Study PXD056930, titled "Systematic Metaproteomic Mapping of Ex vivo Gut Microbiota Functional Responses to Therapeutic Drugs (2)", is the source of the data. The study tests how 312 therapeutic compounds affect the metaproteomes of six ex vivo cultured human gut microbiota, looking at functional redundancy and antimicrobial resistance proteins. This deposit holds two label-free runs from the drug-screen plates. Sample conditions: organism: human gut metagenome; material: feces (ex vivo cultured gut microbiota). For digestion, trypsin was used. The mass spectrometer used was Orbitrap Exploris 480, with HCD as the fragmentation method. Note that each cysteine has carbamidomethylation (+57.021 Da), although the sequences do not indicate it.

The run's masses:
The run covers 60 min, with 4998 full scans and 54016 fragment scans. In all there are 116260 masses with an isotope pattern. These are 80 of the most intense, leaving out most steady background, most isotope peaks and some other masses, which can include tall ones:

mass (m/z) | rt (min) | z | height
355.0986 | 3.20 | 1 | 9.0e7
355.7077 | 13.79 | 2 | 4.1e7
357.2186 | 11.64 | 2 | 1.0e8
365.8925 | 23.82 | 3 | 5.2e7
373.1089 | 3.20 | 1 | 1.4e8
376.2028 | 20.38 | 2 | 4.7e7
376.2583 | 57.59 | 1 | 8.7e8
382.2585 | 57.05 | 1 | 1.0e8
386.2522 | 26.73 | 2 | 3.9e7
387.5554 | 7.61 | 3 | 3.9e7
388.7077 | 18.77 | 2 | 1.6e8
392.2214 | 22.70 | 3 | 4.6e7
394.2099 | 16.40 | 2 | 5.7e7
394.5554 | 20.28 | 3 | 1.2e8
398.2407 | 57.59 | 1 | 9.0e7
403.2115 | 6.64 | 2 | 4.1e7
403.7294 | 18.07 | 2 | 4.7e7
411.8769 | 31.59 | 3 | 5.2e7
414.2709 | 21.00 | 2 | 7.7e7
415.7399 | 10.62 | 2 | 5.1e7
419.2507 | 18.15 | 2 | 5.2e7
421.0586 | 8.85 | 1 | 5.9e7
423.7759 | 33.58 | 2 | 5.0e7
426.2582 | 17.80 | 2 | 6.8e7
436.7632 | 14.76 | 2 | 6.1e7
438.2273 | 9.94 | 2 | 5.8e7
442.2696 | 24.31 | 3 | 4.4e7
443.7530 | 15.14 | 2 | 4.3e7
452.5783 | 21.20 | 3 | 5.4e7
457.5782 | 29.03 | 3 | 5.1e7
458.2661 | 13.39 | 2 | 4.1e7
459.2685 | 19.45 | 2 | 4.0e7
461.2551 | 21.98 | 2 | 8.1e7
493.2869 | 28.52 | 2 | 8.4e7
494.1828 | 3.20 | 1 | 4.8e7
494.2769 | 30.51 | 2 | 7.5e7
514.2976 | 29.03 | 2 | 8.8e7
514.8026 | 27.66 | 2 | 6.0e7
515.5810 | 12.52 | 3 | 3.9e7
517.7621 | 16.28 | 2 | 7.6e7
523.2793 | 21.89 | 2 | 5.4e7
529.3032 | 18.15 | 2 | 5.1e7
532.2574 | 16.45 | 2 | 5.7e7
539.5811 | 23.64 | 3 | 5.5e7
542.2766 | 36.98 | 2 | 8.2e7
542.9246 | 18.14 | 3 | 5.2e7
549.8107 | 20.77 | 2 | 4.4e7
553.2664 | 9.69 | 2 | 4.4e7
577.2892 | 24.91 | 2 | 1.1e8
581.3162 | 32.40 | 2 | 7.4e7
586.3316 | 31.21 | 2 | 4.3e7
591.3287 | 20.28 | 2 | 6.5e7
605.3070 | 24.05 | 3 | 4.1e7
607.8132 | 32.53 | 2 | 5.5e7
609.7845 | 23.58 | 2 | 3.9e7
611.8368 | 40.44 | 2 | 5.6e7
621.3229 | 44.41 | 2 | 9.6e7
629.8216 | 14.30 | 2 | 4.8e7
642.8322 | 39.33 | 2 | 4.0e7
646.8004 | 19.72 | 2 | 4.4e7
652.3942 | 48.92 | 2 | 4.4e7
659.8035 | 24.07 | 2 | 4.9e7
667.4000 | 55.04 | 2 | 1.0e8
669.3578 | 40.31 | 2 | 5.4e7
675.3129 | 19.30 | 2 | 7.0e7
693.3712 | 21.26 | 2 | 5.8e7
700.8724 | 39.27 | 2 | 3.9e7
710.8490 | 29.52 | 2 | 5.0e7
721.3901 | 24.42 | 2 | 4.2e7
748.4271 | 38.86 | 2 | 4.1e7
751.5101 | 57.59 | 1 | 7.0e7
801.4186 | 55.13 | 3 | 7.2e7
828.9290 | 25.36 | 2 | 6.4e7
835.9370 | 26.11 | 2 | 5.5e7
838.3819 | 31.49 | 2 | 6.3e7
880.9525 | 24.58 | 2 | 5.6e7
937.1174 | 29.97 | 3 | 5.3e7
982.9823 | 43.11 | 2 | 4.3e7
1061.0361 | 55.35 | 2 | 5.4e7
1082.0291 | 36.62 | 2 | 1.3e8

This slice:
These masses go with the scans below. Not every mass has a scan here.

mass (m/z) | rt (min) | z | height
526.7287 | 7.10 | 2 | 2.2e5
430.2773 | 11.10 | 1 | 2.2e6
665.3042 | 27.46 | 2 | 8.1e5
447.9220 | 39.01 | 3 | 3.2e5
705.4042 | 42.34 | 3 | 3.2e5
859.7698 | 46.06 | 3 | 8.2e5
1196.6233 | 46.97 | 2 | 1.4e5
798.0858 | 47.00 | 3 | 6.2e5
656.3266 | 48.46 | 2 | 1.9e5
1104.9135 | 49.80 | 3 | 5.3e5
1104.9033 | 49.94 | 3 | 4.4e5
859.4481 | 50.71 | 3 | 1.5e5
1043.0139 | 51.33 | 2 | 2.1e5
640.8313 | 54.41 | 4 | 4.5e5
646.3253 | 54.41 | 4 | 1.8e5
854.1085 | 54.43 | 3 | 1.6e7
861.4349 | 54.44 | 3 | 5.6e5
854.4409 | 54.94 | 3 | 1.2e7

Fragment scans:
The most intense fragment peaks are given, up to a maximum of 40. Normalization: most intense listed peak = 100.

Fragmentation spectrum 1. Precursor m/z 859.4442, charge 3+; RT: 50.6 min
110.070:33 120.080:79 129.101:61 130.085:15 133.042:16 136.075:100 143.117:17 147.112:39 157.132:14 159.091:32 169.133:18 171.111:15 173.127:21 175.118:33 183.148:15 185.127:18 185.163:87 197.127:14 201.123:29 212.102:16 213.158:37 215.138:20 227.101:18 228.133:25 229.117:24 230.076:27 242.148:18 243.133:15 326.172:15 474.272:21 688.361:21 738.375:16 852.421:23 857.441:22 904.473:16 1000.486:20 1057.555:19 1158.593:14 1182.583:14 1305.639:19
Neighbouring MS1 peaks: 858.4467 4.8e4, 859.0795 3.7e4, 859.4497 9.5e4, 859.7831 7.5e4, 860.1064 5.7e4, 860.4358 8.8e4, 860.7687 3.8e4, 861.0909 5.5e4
Peaks accounted for:
a(2): 185.163
immonium F: 120.080
y(1)-18: 129.101
y(1): 147.112
b(2): 213.158
immonium H: 110.070
y(16)^2: 852.421
y(8): 857.441
y(10): 1057.555
y(12): 1305.639
y(14)^2: 738.375
y(1)-17: 130.085
y(22)^2: 1182.583
Proposed sequence: VINDNFGIVEGLM(+15.99)TTVHATTATQK
How sure: 0.90

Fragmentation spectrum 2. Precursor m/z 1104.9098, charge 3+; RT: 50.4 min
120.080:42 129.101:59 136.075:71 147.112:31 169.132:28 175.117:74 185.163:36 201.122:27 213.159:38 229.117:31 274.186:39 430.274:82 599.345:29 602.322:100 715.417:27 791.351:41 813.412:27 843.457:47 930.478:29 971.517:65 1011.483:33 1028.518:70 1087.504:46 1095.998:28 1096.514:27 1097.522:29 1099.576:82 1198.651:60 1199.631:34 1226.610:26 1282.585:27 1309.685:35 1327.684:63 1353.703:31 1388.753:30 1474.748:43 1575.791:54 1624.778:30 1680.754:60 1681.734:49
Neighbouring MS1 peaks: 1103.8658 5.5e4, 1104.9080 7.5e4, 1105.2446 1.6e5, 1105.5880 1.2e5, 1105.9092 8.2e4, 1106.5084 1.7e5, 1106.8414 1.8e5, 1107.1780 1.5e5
Peaks accounted for:
y(6): 602.322
y(10): 1099.576
y(4): 430.274
y(1): 175.117
b(9): 1028.518
y(9): 971.517
y(12): 1327.684
y(11): 1198.651
y(14): 1575.791
y(8): 843.457
y(13): 1474.748
immonium F: 120.080
y(2): 274.186
b(2): 213.159
a(2): 185.163
b(12): 1309.685
b(9)-17: 1011.483
int. EV: 229.117
b(15): 1624.778
int. EV-28: 201.122
b(22)-18^2: 1226.610
Proposed sequence: LVLEKDESNPLAEEGLTFEVQQQLGDGVVR
How sure: 0.99

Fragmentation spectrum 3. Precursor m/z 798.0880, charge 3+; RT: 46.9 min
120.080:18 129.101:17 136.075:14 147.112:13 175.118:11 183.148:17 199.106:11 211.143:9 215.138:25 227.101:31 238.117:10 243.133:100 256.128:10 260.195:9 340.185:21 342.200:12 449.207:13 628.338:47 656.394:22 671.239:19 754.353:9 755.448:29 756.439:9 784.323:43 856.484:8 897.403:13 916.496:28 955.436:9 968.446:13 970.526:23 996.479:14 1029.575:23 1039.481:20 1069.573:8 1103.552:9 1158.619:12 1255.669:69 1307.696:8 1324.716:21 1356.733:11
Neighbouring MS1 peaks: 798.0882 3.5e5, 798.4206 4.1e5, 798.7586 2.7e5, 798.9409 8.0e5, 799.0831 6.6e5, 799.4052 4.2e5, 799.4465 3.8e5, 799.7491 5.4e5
Peaks accounted for:
y(8): 970.526
y(12): 1324.716
y(1): 175.118
b(10): 955.436
y(7): 856.484
y(12)-17: 1307.696
Proposed sequence: EADPSAALEALPSAVNTPELQIR
How sure: 0.90
Apparently also in the isolation window: IEVPEIGEEVIEIK (2+, m/z 798.94): y(1) 147.112, b(2) 243.133, y(2) 260.195, b(3) 342.200, y(8) 916.496, b(9) 996.479, y(9) 1029.575, y(10) 1158.619, y(11) 1255.669

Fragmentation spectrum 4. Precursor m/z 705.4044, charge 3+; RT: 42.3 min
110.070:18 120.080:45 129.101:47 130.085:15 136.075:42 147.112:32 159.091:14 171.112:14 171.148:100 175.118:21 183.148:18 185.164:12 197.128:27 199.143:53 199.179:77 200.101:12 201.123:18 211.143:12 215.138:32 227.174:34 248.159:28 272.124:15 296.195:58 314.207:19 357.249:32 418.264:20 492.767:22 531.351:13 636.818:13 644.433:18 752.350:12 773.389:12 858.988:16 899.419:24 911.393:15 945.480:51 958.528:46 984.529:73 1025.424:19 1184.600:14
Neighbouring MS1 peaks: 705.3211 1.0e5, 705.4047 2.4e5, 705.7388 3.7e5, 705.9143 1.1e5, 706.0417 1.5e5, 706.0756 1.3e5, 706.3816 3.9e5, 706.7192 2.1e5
Peaks accounted for:
a(2): 171.148
b(2): 199.143
y(1)-18: 129.101
y(18)^2: 958.528
immonium Y: 136.075
y(1): 147.112
y(2): 248.159
y(4): 418.264
y(6)-17^2: 314.207
y(6): 644.433
y(4)-17^2: 201.123
y(16)^2: 858.988
y(1)-17: 130.085
y(5): 531.351
Proposed sequence: VVAQGLRPASYDNVLLGITK
How sure: 0.90

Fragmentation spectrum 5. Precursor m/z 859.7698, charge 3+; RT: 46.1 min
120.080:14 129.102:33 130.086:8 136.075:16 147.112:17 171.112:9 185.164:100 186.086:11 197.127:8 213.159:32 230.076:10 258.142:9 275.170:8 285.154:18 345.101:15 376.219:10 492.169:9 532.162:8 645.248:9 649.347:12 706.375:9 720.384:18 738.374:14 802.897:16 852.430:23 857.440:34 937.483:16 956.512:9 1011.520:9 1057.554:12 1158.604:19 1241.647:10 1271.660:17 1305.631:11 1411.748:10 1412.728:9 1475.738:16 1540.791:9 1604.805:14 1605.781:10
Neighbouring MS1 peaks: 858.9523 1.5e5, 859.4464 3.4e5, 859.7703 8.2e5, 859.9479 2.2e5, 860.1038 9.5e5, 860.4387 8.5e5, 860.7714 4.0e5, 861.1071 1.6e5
Peaks accounted for:
a(2): 185.164
y(8): 857.440
y(1)-18: 129.102
b(2): 213.159
y(16)^2: 852.430
y(11): 1158.604
y(7): 720.384
y(1): 147.112
b(12): 1271.660
y(14): 1475.738
y(15)^2: 802.897
y(18)^2: 937.483
immonium F: 120.080
y(14)^2: 738.374
y(6): 649.347
y(10): 1057.554
y(12): 1305.631
int. ND: 230.076
y(12)-64: 1241.647
y(14)-64: 1411.748
y(3): 376.219
y(9): 956.512
y(15)-64: 1540.791
int. GI: 171.112
y(2)-17: 258.142
y(14)-64^2: 706.375
y(2): 275.170
y(1)-17: 130.086
Proposed sequence: VINDNFGIVEGLM(+15.99)TTVHATTATQK isolated at M+1
How sure: 0.45
Other possibilities: VIN(+0.98)DNFGIVEGLM(+15.99)TTVHATTATQK [0.25]; VINDN(+0.98)FGIVEGLM(+15.99)TTVHATTATQK [0.20]

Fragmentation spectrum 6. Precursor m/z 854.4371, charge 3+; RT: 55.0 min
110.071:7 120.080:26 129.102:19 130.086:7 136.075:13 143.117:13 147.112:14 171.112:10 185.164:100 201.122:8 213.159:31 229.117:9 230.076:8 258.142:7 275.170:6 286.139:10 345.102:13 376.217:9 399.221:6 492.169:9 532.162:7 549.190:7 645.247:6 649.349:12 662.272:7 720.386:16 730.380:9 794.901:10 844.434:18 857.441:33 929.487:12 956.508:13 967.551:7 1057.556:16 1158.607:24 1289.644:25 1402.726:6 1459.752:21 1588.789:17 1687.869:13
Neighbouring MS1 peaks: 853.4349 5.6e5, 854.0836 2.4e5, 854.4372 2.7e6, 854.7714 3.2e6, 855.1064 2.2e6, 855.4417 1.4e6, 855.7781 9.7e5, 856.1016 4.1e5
Peaks accounted for:
a(2): 185.164
y(8): 857.441
b(2): 213.159
immonium F: 120.080
y(12): 1289.644
y(11): 1158.607
y(14): 1459.752
y(1)-18: 129.102
y(16)^2: 844.434
y(15): 1588.789
y(10): 1057.556
y(7): 720.386
y(1): 147.112
y(16): 1687.869
int. GI-28: 143.117
int. N(+0.98)DN: 345.102
y(9): 956.508
y(6): 649.349
y(18)^2: 929.487
int. VEG: 286.139
y(15)^2: 794.901
int. GI: 171.112
y(14)^2: 730.380
int. N(+0.98)DNF: 492.169
y(3): 376.217
int. IN(+0.98): 229.117
int. DN: 230.076
int. TV: 201.122
y(2)-17: 258.142
y(1)-17: 130.086
immonium H: 110.071
y(2): 275.170
y(13): 1402.726
int. GIVE: 399.221
Proposed sequence: VIN(+0.98)DNFGIVEGLMTTVHATTATQK
How sure: 0.40
Other possibilities: VINDN(+0.98)FGIVEGLMTTVHATTATQK [0.35]; VINDNFGIVEGLMTTVHATTATQK isolated at M+1 [0.20]

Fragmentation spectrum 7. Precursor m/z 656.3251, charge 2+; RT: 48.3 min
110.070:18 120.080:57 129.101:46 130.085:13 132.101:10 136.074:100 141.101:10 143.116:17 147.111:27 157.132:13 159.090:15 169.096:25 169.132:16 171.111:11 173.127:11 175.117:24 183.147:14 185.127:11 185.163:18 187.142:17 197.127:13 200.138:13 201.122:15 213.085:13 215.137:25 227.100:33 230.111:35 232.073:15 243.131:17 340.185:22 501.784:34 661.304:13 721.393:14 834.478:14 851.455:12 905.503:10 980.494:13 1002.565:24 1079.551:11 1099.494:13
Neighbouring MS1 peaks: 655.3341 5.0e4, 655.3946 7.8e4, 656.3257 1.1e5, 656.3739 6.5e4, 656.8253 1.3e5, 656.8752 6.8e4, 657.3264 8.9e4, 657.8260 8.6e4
Peaks accounted for:
immonium Y: 136.074
immonium F: 120.080
immonium H: 110.070
b(5): 661.304
y(1): 132.101
Proposed sequence: YHNFVLENYL
How sure: 0.30

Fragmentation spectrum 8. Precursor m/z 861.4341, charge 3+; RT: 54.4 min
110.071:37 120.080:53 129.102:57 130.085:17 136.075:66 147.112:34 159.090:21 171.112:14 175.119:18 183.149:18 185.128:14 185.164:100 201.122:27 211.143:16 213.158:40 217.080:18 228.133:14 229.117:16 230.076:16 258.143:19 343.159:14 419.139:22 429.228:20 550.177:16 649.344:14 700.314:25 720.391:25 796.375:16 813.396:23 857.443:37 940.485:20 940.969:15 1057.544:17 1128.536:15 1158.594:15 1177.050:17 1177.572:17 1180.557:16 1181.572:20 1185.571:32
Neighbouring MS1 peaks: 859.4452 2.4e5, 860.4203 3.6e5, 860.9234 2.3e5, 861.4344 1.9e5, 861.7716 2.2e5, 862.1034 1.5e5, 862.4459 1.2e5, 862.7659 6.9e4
Peaks accounted for:
a(2): 185.164
y(1)-18: 129.102
immonium F: 120.080
b(2): 213.158
y(8): 857.443
immonium H: 110.071
y(1): 147.112
y(22)^2: 1185.571
int. TV: 201.122
y(7): 720.391
y(18)^2: 940.485
y(8)^2: 429.228
y(2)-17: 258.143
y(1)-17: 130.085
y(10): 1057.544
y(22)-17^2: 1177.050
int. ND: 230.076
b(11): 1180.557
y(11): 1158.594
y(21)^2: 1128.536
int. IN: 228.133
y(6): 649.344
int. GI: 171.112
int. IND: 343.159
Proposed sequence: VINDNFGIVEGLMTTVHATTATQK, carrying a sodium ion in place of a proton (+21.982 Da) at an undetermined site
How sure: 0.40

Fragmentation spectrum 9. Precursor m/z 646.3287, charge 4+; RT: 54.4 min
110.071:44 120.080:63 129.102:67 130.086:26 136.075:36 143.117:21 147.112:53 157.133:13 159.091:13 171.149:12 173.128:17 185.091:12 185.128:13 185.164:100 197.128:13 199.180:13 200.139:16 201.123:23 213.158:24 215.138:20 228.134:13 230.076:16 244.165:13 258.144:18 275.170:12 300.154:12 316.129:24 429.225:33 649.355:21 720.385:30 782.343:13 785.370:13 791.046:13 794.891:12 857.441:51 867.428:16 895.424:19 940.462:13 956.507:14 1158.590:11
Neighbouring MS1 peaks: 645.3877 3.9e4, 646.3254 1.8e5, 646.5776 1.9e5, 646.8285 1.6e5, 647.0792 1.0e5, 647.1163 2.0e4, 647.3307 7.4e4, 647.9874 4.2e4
Peaks accounted for:
a(2): 185.164
y(1)-18: 129.102
immonium F: 120.080
y(1): 147.112
y(8): 857.441
immonium H: 110.071
y(8)^2: 429.225
y(7): 720.385
y(1)-17: 130.086
b(2): 213.158
int. TV: 201.123
y(6): 649.355
b(8): 895.424
y(2)-17: 258.144
int. TV-28: 173.128
int. IN-28: 200.139
a(8): 867.428
y(9): 956.507
b(7): 782.343
int. IN: 228.134
y(2): 275.170
y(15)^2: 794.891
int. EGL: 300.154
y(11): 1158.590
Proposed sequence: VINDNFGIVEGLMTTVHATTATQK plus a sodium ion in place of a proton (+21.982 Da), site not determined
How sure: 0.40

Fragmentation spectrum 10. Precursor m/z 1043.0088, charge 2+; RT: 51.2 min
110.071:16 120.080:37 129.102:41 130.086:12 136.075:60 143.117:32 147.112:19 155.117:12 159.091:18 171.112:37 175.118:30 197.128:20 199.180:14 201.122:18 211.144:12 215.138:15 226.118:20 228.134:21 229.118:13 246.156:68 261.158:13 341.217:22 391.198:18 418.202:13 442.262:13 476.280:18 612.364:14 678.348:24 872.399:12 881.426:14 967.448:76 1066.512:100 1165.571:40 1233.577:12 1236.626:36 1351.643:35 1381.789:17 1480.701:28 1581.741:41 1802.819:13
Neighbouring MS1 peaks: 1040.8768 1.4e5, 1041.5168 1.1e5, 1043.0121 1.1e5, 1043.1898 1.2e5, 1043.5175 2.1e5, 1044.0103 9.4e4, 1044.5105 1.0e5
Peaks accounted for:
y(10): 1066.512
y(9): 967.448
y(2): 246.156
immonium Y: 136.075
y(15): 1581.741
y(11): 1165.571
b(2): 171.112
immonium F: 120.080
y(12): 1236.626
y(13): 1351.643
a(2): 143.117
y(1): 175.118
y(14): 1480.701
y(6): 678.348
b(4): 341.217
y(4): 418.202
int. FL: 261.158
Proposed sequence: GILGYTEDAVVSSDFLGDAR
How sure: 0.99

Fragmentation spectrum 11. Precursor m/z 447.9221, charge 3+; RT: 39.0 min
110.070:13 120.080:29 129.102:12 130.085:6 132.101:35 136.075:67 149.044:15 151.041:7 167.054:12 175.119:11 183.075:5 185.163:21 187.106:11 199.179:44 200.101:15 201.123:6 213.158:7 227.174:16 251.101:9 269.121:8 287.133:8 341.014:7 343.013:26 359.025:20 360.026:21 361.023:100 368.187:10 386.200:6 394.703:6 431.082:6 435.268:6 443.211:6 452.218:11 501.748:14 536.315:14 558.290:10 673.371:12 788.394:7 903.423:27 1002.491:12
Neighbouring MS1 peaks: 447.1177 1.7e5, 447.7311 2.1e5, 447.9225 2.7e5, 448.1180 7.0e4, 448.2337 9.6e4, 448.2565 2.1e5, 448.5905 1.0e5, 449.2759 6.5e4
Peaks accounted for:
a(2): 199.179
immonium F: 120.080
y(7): 903.423
b(2): 227.174
y(8)^2: 501.748
y(4): 536.315
immonium H: 110.070
y(5): 673.371
y(8): 1002.491
y(1): 175.119
y(7)^2: 452.218
y(9)^2: 558.290
y(6): 788.394
y(7)-18^2: 443.211
y(3): 435.268
y(6)^2: 394.703
Proposed sequence: IILVDDHTLFR
How sure: 0.99

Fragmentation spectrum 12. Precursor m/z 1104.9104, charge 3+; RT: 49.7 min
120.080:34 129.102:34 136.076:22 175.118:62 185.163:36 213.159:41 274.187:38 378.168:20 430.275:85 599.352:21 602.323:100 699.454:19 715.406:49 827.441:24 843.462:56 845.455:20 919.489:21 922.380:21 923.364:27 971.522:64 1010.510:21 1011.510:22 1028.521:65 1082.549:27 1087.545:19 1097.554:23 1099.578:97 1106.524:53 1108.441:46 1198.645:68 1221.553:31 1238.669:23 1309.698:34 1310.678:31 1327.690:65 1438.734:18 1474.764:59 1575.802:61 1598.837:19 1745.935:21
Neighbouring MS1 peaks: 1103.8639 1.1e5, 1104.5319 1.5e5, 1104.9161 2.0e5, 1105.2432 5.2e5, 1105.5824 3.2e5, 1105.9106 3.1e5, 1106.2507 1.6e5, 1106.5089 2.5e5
Same precursor as scan 2. The peaks in common include scan 2's y(6), y(8), y(9), y(10), y(11), y(12), y(13) and y(14).
Peaks accounted for:
y(6): 602.323
y(10): 1099.578
y(4): 430.275
y(11): 1198.645
y(12): 1327.690
b(9): 1028.521
y(9): 971.522
y(1): 175.118
y(14): 1575.802
y(13): 1474.764
y(8): 843.462
y(7): 715.406
b(2): 213.159
y(2): 274.187
a(2): 185.163
b(12): 1309.698
immonium F: 120.080
y(10)-17: 1082.549
b(7): 827.441
b(9)-18 13C: 1011.510
b(9)-18: 1010.510
b(13): 1438.734
Proposed sequence: LVLEKDESNPLAEEGLTFEVQQQLGDGVVR
How sure: 0.99

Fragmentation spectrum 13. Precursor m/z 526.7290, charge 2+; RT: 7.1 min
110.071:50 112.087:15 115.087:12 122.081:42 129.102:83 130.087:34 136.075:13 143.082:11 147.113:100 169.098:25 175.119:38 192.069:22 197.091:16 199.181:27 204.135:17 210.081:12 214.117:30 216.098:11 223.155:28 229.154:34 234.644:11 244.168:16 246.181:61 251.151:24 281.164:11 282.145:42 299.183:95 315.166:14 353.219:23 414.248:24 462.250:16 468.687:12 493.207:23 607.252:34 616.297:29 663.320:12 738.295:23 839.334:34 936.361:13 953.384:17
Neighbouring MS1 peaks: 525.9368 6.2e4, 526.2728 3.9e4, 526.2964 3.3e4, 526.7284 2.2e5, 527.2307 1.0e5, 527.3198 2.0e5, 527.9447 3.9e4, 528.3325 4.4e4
Peaks accounted for:
y(1): 147.113
y(1)-18: 129.102
y(7): 839.334
y(1)-17: 130.087
y(5): 607.252
b(2): 214.117
y(6): 738.295
y(4): 493.207
y(8): 953.384
y(2): 204.135
b(2)-17: 197.091
b(3): 315.166
y(8)-17: 936.361
y(8)-17^2: 468.687
Proposed sequence: VNTMNCEGK
How sure: 0.99

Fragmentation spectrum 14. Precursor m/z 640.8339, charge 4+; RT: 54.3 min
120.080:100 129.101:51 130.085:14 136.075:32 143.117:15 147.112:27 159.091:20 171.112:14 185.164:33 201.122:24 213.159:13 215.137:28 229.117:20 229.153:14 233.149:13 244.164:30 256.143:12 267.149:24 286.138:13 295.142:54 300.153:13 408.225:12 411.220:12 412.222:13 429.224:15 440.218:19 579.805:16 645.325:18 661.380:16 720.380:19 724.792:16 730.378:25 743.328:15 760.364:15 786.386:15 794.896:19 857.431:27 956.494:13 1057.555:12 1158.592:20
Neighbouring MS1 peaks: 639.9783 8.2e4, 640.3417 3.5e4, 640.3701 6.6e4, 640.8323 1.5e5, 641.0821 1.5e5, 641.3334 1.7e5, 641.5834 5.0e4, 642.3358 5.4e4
Compared with scan 1, this peptide measures about 16.00 Da lighter. The peaks in common include that scan's b(2), y(1), y(8) and y(10). Shifted by that mass, divided by the ion's charge: that scan's y(14)^2 to 730.378.
Peaks accounted for:
immonium F: 120.080
y(1)-18: 129.101
a(2): 185.164
y(8): 857.431
y(1): 147.112
y(14)^2: 730.378
int. TV: 201.122
int. VE: 229.117
y(7): 720.380
y(15)^2: 794.896
y(12)^2: 645.325
y(11)^2: 579.805
int. GI-28: 143.117
b(7)-17: 743.328
y(15)-17^2: 786.386
y(8)^2: 429.224
b(7): 760.364
y(1)-17: 130.085
int. GI: 171.112
int. VEG: 286.138
b(2): 213.159
int. EGL: 300.153
y(10): 1057.555
Proposed sequence: VINDNFGIVEGLMTTVHATTATQK
How sure: 0.99

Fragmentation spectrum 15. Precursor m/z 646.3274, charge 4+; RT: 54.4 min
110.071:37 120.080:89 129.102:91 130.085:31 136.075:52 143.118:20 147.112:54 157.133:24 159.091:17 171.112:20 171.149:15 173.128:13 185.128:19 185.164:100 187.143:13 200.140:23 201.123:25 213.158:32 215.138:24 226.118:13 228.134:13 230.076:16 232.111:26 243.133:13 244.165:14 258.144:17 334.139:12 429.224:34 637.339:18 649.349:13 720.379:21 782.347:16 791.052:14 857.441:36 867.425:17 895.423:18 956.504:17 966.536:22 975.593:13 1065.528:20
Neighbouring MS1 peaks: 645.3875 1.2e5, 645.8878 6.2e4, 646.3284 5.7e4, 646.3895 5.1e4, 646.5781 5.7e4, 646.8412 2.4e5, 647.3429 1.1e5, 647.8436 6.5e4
Peaks accounted for:
a(2): 185.164
y(1)-18: 129.102
immonium F: 120.080
y(1): 147.112
immonium H: 110.071
y(8): 857.441
y(8)^2: 429.224
b(2): 213.158
y(1)-17: 130.085
int. TV: 201.123
int. IN-28: 200.140
y(7): 720.379
int. GI: 171.112
int. GI-28: 143.118
b(8): 895.423
y(9): 956.504
a(8): 867.425
y(2)-17: 258.144
b(7): 782.347
int. TV-28: 173.128
int. IN: 228.134
y(6): 649.349
int. MTT: 334.139
Proposed sequence: VINDNFGIVEGLMTTVHATTATQK with a sodium ion in place of a proton (+21.982 Da) (unlocalised)
How sure: 0.40

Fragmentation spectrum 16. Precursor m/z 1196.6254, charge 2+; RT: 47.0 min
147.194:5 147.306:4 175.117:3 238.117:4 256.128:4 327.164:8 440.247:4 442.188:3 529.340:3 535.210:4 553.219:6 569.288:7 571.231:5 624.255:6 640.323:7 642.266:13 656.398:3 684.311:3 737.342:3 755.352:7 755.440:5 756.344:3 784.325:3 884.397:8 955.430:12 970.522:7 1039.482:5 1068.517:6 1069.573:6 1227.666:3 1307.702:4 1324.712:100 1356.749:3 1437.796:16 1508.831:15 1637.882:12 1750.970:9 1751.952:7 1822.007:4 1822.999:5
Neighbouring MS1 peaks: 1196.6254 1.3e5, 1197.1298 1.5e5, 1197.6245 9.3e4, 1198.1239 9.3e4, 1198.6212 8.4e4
The same neutral mass as scan 3, at another charge and at about the same time. Recurring here: scan 3's b(10), y(1), y(8) and y(12).
Peaks accounted for:
y(12): 1324.712
y(13): 1437.796
y(14): 1508.831
b(7): 642.266
y(15): 1637.882
b(10): 955.430
y(16): 1750.970
b(9): 884.397
int. PSAA: 327.164
b(8): 755.352
y(8): 970.522
int. PSAALE: 569.288
y(9): 1069.573
b(11): 1068.517
b(7)-18: 624.255
b(6)-18: 553.219
y(6): 755.440
y(17) 13C: 1822.999
b(6): 571.231
int. PSA-18: 238.117
y(12)-17: 1307.702
int. PSAAL: 440.247
y(17): 1822.007
int. PSA: 256.128
int. NTPE: 442.188
y(11): 1227.666
y(1): 175.117
b(8)-18: 737.342
y(4): 529.340
Proposed sequence: EADPSAALEALPSAVNTPELQIR
How sure: 0.99

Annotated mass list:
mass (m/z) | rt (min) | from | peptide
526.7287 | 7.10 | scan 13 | VNTMNCEGK
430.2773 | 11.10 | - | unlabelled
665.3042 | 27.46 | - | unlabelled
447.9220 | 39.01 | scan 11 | IILVDDHTLFR
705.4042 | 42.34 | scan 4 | VVAQGLRPASYDNVLLGITK
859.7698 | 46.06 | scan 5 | VINDNFGIVEGLM(+15.99)TTVHATTATQK isolated at M+1 (modification uncertain)
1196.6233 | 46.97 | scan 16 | EADPSAALEALPSAVNTPELQIR
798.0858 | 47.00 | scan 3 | EADPSAALEALPSAVNTPELQIR
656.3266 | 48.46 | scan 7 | YHNFVLENYL (only a guess)
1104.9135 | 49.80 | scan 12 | LVLEKDESNPLAEEGLTFEVQQQLGDGVVR
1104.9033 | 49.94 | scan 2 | LVLEKDESNPLAEEGLTFEVQQQLGDGVVR
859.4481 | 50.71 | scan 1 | VINDNFGIVEGLM(+15.99)TTVHATTATQK
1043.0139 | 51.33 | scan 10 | GILGYTEDAVVSSDFLGDAR
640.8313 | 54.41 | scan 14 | VINDNFGIVEGLMTTVHATTATQK
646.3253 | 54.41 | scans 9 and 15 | VINDNFGIVEGLMTTVHATTATQK and a sodium ion in place of a proton (+21.982 Da), position not fixed by the fragments (only a guess)
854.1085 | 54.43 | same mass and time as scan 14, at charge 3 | VINDNFGIVEGLMTTVHATTATQK
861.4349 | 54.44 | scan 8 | VINDNFGIVEGLMTTVHATTATQK plus a sodium ion in place of a proton (+21.982 Da), site not determined (only a guess)
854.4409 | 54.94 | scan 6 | VIN(+0.98)DNFGIVEGLMTTVHATTATQK (modification uncertain)